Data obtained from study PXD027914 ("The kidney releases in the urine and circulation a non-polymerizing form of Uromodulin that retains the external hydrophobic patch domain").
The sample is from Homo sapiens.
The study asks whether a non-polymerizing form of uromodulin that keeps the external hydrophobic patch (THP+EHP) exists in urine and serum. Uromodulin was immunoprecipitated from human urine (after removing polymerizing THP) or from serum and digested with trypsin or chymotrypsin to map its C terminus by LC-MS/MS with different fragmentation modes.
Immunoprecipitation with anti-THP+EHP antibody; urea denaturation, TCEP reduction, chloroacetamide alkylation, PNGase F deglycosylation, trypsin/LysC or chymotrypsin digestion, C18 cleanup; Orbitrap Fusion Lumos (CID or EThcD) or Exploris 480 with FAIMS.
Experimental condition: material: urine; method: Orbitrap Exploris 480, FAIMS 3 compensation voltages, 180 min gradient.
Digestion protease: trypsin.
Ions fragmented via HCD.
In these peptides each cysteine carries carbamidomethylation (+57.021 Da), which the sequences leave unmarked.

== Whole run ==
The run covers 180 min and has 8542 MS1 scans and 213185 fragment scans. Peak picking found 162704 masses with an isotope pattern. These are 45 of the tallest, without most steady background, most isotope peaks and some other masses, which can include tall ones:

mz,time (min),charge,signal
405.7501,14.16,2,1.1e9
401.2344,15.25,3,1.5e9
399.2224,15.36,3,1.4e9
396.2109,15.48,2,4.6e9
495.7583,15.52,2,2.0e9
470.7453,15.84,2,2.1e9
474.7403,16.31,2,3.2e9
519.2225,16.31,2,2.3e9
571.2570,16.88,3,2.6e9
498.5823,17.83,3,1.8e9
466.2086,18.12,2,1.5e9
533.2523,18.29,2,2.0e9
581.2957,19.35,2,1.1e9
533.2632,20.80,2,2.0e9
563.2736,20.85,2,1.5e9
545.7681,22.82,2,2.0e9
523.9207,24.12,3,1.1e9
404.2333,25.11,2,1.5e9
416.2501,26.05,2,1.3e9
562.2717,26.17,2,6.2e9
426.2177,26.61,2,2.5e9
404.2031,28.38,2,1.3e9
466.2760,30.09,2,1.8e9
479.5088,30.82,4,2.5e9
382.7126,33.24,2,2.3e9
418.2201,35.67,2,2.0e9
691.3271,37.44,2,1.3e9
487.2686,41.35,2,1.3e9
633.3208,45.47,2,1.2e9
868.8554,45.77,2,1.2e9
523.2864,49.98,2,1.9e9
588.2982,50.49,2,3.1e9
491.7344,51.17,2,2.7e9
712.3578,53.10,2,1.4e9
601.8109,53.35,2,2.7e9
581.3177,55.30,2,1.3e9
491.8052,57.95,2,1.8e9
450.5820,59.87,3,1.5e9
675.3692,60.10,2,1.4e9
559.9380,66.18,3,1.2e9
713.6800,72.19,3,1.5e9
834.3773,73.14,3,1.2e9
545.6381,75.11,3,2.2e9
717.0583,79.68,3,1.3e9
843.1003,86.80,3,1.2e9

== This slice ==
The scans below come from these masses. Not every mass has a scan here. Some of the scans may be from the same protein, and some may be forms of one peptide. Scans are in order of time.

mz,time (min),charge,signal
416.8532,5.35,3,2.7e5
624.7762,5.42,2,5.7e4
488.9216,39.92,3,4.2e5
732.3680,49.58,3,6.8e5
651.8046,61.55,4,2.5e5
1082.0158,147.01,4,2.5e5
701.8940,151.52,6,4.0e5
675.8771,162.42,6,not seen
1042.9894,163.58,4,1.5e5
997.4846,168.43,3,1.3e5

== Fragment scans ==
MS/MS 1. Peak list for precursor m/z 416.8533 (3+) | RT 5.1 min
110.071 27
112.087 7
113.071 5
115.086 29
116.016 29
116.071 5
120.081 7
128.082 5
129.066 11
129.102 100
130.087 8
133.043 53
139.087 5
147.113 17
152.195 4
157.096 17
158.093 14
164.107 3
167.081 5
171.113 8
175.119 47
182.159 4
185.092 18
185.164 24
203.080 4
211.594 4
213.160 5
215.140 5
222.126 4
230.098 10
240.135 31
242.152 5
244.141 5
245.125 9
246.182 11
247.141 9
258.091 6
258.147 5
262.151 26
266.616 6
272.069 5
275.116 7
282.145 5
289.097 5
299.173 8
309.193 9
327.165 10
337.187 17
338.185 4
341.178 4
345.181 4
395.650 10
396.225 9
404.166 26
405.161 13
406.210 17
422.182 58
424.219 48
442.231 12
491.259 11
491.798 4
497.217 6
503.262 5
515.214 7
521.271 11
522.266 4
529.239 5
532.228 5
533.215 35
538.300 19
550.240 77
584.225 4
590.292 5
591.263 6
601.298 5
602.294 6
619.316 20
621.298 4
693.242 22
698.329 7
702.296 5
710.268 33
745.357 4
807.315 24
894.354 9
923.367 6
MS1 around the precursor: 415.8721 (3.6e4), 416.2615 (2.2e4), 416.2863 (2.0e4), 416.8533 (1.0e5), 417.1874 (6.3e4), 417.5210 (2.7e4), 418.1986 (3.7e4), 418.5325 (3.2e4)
Peak identities: 175.119 is y1, 262.151 is y2, 422.182 is y3, 211.594 is y3++, 550.240 is y4, 710.268 is y5, 807.315 is y6, 404.166 is y6++, 894.354 is y7, 258.147 is b2, 442.231 is b4, 158.093 is y1-NH3, 244.141 is y2-H2O, 245.125 is y2-NH3, 203.080 is y3-NH3++, 532.228 is y4-H2O, 533.215 is y4-NH3, 266.616 is y4-H2O++, 693.242 is y5-NH3, 395.650 is y6-NH3++, 240.135 is b2-H2O, 337.187 is b3-H2O, 424.219 is b4-H2O, 521.271 is b5-H2O, 157.096 is internal PS-CO, 167.081 is internal PS-H2O, 185.092 is internal PS, 230.098 is internal PC-CO, 258.091 is internal PC, 282.145 is internal PSP, 289.097 is internal CQ, 112.087 is imm R-NH3, 133.043 is imm C(cam)
Proposed peptide: EKPSPCQCSR
Posterior probability: 0.99
Could also be: -
From: Trefoil factor 2 (TFF2, Q03403)

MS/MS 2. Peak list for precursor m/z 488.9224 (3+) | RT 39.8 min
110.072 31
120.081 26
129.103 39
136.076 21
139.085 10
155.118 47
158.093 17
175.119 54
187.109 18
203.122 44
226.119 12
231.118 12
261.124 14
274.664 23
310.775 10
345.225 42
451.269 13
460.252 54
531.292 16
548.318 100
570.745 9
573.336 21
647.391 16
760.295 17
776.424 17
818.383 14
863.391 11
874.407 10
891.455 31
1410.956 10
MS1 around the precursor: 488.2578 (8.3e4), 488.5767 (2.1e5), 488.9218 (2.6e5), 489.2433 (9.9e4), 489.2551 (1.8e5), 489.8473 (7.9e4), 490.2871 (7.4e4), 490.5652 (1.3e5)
Peak identities: 175.119 is y1, 451.269 is y3, 548.318 is y4, 274.664 is y4++, 647.391 is y5, 776.424 is y6, 891.455 is y7, 231.118 is b2, 818.383 is b7, 158.093 is y1-NH3, 531.292 is y4-NH3, 203.122 is a2, 261.124 is internal PY, 136.076 is imm Y
Proposed peptide: VMTNKDEVPYLR
Posterior probability: 0.99
Could also be: -
From: Cytosol aminopeptidase (LAP3, P28838)

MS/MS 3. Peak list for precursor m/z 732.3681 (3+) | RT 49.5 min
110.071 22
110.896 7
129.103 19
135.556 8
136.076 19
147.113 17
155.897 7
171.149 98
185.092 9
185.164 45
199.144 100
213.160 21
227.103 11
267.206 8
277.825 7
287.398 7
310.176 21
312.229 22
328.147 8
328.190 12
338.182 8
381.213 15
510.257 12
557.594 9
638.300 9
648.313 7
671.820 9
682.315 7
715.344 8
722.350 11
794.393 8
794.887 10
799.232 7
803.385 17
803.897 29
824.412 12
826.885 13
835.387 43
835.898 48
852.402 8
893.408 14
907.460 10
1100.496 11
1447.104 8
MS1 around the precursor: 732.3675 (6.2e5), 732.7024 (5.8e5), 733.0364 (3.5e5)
Peak identities: 147.113 is y1, 310.176 is y2, 381.213 is y3, 510.257 is y4, 824.412 is y7, 1100.496 is y9, 671.820 is y11++, 722.350 is y12++, 835.387 is y14++, 199.144 is b2, 312.229 is b3, 129.103 is y1-H2O, 826.885 is y14-NH3++, 171.149 is a2, 185.164 is internal VI-CO, 213.160 is internal VI, 227.103 is internal PE, 136.076 is imm Y
Proposed peptide: VVIVDPETNKEM[+15.9949]SVQEAYK
Posterior probability: 0.99
Could also be: -
From: Desmoplakin (DSP, P15924)

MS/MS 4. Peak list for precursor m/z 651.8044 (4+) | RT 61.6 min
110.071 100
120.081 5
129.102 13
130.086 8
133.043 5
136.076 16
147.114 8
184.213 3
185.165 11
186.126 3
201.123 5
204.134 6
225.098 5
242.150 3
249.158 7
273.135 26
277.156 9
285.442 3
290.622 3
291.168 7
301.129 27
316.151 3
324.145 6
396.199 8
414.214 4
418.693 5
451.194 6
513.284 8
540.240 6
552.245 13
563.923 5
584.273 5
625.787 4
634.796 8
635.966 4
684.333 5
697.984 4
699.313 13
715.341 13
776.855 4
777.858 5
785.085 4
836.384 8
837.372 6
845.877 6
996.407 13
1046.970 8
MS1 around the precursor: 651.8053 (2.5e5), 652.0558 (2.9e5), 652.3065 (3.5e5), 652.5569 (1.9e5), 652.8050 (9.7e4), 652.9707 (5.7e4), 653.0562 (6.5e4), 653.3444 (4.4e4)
Peak identities: 147.114 is y1, 204.134 is y2, 291.168 is y3, 451.194 is y4, 552.245 is y5, 699.313 is y6, 836.384 is y7, 418.693 is y7++, 996.407 is y8, 776.855 is y13++, 563.923 is y14+++, 697.984 is y18+++, 301.129 is b2, 414.214 is b3, 513.284 is b4, 715.341 is b6, 584.273 is b10++, 634.796 is b11++, 684.333 is b12++, 635.966 is b16+++, 129.102 is y1-H2O, 130.086 is y1-NH3, 186.126 is y2-H2O, 396.199 is b3-H2O, 625.787 is b11-H2O++, 273.135 is a2, 201.123 is internal IS, 225.098 is internal SH, 242.150 is internal LQ, 249.158 is internal YL-CO, 277.156 is internal YL, 316.151 is internal SN[+0.9840]I, 110.071 is imm H, 120.081 is imm F, 133.043 is imm C(cam), 136.076 is imm Y
Proposed peptide: HYLVSN[+0.9840]ISHDTVLQCHFTCSGK
Posterior probability: 0.95
Could also be: -
From: Intercellular adhesion molecule 2 (ICAM2, P13598)

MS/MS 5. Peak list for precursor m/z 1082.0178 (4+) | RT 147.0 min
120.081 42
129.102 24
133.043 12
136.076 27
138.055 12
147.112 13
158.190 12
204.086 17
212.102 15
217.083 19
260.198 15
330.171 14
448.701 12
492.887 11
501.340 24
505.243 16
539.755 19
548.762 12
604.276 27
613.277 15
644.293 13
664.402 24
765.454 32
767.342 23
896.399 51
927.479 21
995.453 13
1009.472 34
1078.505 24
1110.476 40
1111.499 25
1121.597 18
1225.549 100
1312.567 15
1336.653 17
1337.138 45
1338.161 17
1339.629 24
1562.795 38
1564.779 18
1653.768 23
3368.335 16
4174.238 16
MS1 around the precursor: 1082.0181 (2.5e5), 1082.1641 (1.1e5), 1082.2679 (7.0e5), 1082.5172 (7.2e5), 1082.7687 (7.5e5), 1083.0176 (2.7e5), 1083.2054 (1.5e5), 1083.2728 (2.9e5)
Peak identities: 147.112 is y1, 260.198 is y2, 501.340 is y4, 664.402 is y5, 765.454 is y6, 1562.795 is y13, 1336.653 is y23++, 767.342 is b6, 896.399 is b7, 448.701 is b7++, 1009.472 is b8, 505.243 is b8++, 548.762 is b9++, 1225.549 is b10, 613.277 is b10++, 1653.768 is b14, 129.102 is y1-H2O, 1078.505 is b9-H2O, 539.755 is b9-H2O++, 604.276 is b10-H2O++, 212.102 is internal PN, 217.083 is internal SE, 644.293 is internal PSDDTK, 120.081 is imm F, 136.076 is imm Y
Proposed peptide: RGYFNEELSEILSDPSDDTKGFFDPNTEENLTYLQLK
Posterior probability: 0.90
Could also be: -
From: Desmoplakin (DSP, P15924)

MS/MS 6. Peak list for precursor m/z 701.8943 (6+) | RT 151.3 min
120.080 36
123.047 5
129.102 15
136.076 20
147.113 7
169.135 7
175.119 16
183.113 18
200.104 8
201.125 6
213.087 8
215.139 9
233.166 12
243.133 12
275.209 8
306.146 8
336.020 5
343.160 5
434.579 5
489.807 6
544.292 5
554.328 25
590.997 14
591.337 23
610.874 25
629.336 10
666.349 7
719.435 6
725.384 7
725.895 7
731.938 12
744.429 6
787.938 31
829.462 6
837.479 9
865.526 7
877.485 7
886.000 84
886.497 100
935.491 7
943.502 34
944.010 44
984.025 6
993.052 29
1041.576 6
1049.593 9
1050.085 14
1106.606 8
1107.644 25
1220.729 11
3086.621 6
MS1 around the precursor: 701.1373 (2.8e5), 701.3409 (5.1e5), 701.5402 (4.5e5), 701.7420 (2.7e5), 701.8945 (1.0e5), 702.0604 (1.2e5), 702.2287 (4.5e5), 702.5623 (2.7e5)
Peak identities: 175.119 is y1, 666.349 is y5, 744.429 is y12++, 787.938 is y13++, 837.479 is y14++, 886.000 is y15++, 590.997 is y15+++, 943.502 is y16++, 629.336 is y16+++, 993.052 is y17++, 1049.593 is y18++, 865.526 is b9, 489.807 is b10++, 1107.644 is b11, 554.328 is b11++, 1220.729 is b12, 610.874 is b12++, 731.938 is b14++, 544.292 is y9-NH3++, 877.485 is y15-NH3++, 984.025 is y17-H2O++, 200.104 is internal AQ, 213.087 is internal DP, 215.139 is internal LE-CO, 243.133 is internal LE, 306.146 is internal TGF, 120.080 is imm F, 136.076 is imm Y, 886.497 is y15++ M+1, 944.010 is y16++ M+1
Proposed peptide: IGLVRPGTALELLEAQAATGFIVDPVSNLRLPVEEAYKR
Posterior probability: 0.90
Could also be: -
From: Desmoplakin (DSP, P15924)

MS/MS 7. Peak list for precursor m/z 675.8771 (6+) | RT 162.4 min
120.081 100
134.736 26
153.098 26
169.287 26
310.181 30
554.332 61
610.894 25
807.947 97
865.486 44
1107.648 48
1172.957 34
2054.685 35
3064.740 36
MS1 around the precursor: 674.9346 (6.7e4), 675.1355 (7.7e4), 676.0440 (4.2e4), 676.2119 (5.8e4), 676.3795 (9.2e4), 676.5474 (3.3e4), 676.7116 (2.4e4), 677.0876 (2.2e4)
Against scan 6, the neutral mass is about 156.10 Da lighter. Recurring here: that scan's b11 and b11++. Shifted by that mass, divided by the ion's charge: scan 6's y15++ to 807.947 (y14++ here).
Peak identities: 310.181 is y2, 807.947 is y14++, 1107.648 is b11, 554.332 is b11++, 120.081 is imm F
Proposed peptide: IGLVRPGTALELLEAQAATGFIVDPVSNLRLPVEEAYK
Posterior probability: 0.60
Could also be: -
From: Desmoplakin (DSP, P15924), if the peptide is right

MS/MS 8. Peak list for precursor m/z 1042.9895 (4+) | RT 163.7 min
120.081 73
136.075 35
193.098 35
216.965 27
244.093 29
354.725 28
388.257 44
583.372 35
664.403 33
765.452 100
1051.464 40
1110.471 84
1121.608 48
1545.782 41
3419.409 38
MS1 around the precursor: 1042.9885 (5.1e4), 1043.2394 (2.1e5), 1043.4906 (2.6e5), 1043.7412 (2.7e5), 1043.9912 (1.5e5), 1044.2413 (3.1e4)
Peak identities: 388.257 is y3, 664.403 is y5, 765.452 is y6, 1121.608 is y9, 1545.782 is y13-NH3, 193.098 is a2, 244.093 is internal NE, 120.081 is imm F, 136.075 is imm Y
Proposed peptide: GYFNEELSEILSDPSDDTKGFFDPNTEENLTYLQLK
Posterior probability: 0.60
Could also be: -
From: Desmoplakin (DSP, P15924), if the peptide is right

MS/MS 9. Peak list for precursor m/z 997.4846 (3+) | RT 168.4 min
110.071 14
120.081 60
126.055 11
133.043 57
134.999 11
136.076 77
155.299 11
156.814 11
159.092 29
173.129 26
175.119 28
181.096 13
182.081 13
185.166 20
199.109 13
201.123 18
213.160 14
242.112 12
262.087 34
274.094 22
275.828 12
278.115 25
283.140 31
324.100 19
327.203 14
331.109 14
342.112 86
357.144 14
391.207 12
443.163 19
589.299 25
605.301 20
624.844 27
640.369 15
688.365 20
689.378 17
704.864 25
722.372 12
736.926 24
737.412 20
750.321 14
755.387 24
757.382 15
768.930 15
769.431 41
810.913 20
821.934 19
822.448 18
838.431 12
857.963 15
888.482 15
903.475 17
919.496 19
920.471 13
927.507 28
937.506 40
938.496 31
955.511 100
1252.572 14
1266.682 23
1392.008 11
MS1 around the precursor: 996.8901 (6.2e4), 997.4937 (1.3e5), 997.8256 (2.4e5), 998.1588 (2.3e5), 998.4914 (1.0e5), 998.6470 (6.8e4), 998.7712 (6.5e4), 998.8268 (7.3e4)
Peak identities: -
Proposed peptide: unknown

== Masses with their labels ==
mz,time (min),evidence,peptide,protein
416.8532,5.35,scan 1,EKPSPCQCSR,TFF2
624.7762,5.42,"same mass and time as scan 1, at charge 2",EKPSPCQCSR,TFF2
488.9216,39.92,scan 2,VMTNKDEVPYLR,LAP3
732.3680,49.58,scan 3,VVIVDPETNKEM[+15.9949]SVQEAYK,DSP
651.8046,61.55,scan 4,HYLVSN[+0.9840]ISHDTVLQCHFTCSGK,ICAM2
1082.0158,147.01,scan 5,RGYFNEELSEILSDPSDDTKGFFDPNTEENLTYLQLK,DSP
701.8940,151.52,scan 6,IGLVRPGTALELLEAQAATGFIVDPVSNLRLPVEEAYKR,DSP
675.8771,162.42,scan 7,IGLVRPGTALELLEAQAATGFIVDPVSNLRLPVEEAYK (uncertain),"DSP, if the peptide is right"
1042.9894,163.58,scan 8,GYFNEELSEILSDPSDDTKGFFDPNTEENLTYLQLK (uncertain),"DSP, if the peptide is right"
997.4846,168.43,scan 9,no label,-

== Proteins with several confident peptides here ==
- Scans 3, 5 and 6: 3 peptides of Desmoplakin (DSP, P15924). These scans cover residues 2280-2318, 2394-2430 and 2466-2484 of its 2871 residues. Scans 7 and 8 may belong here too.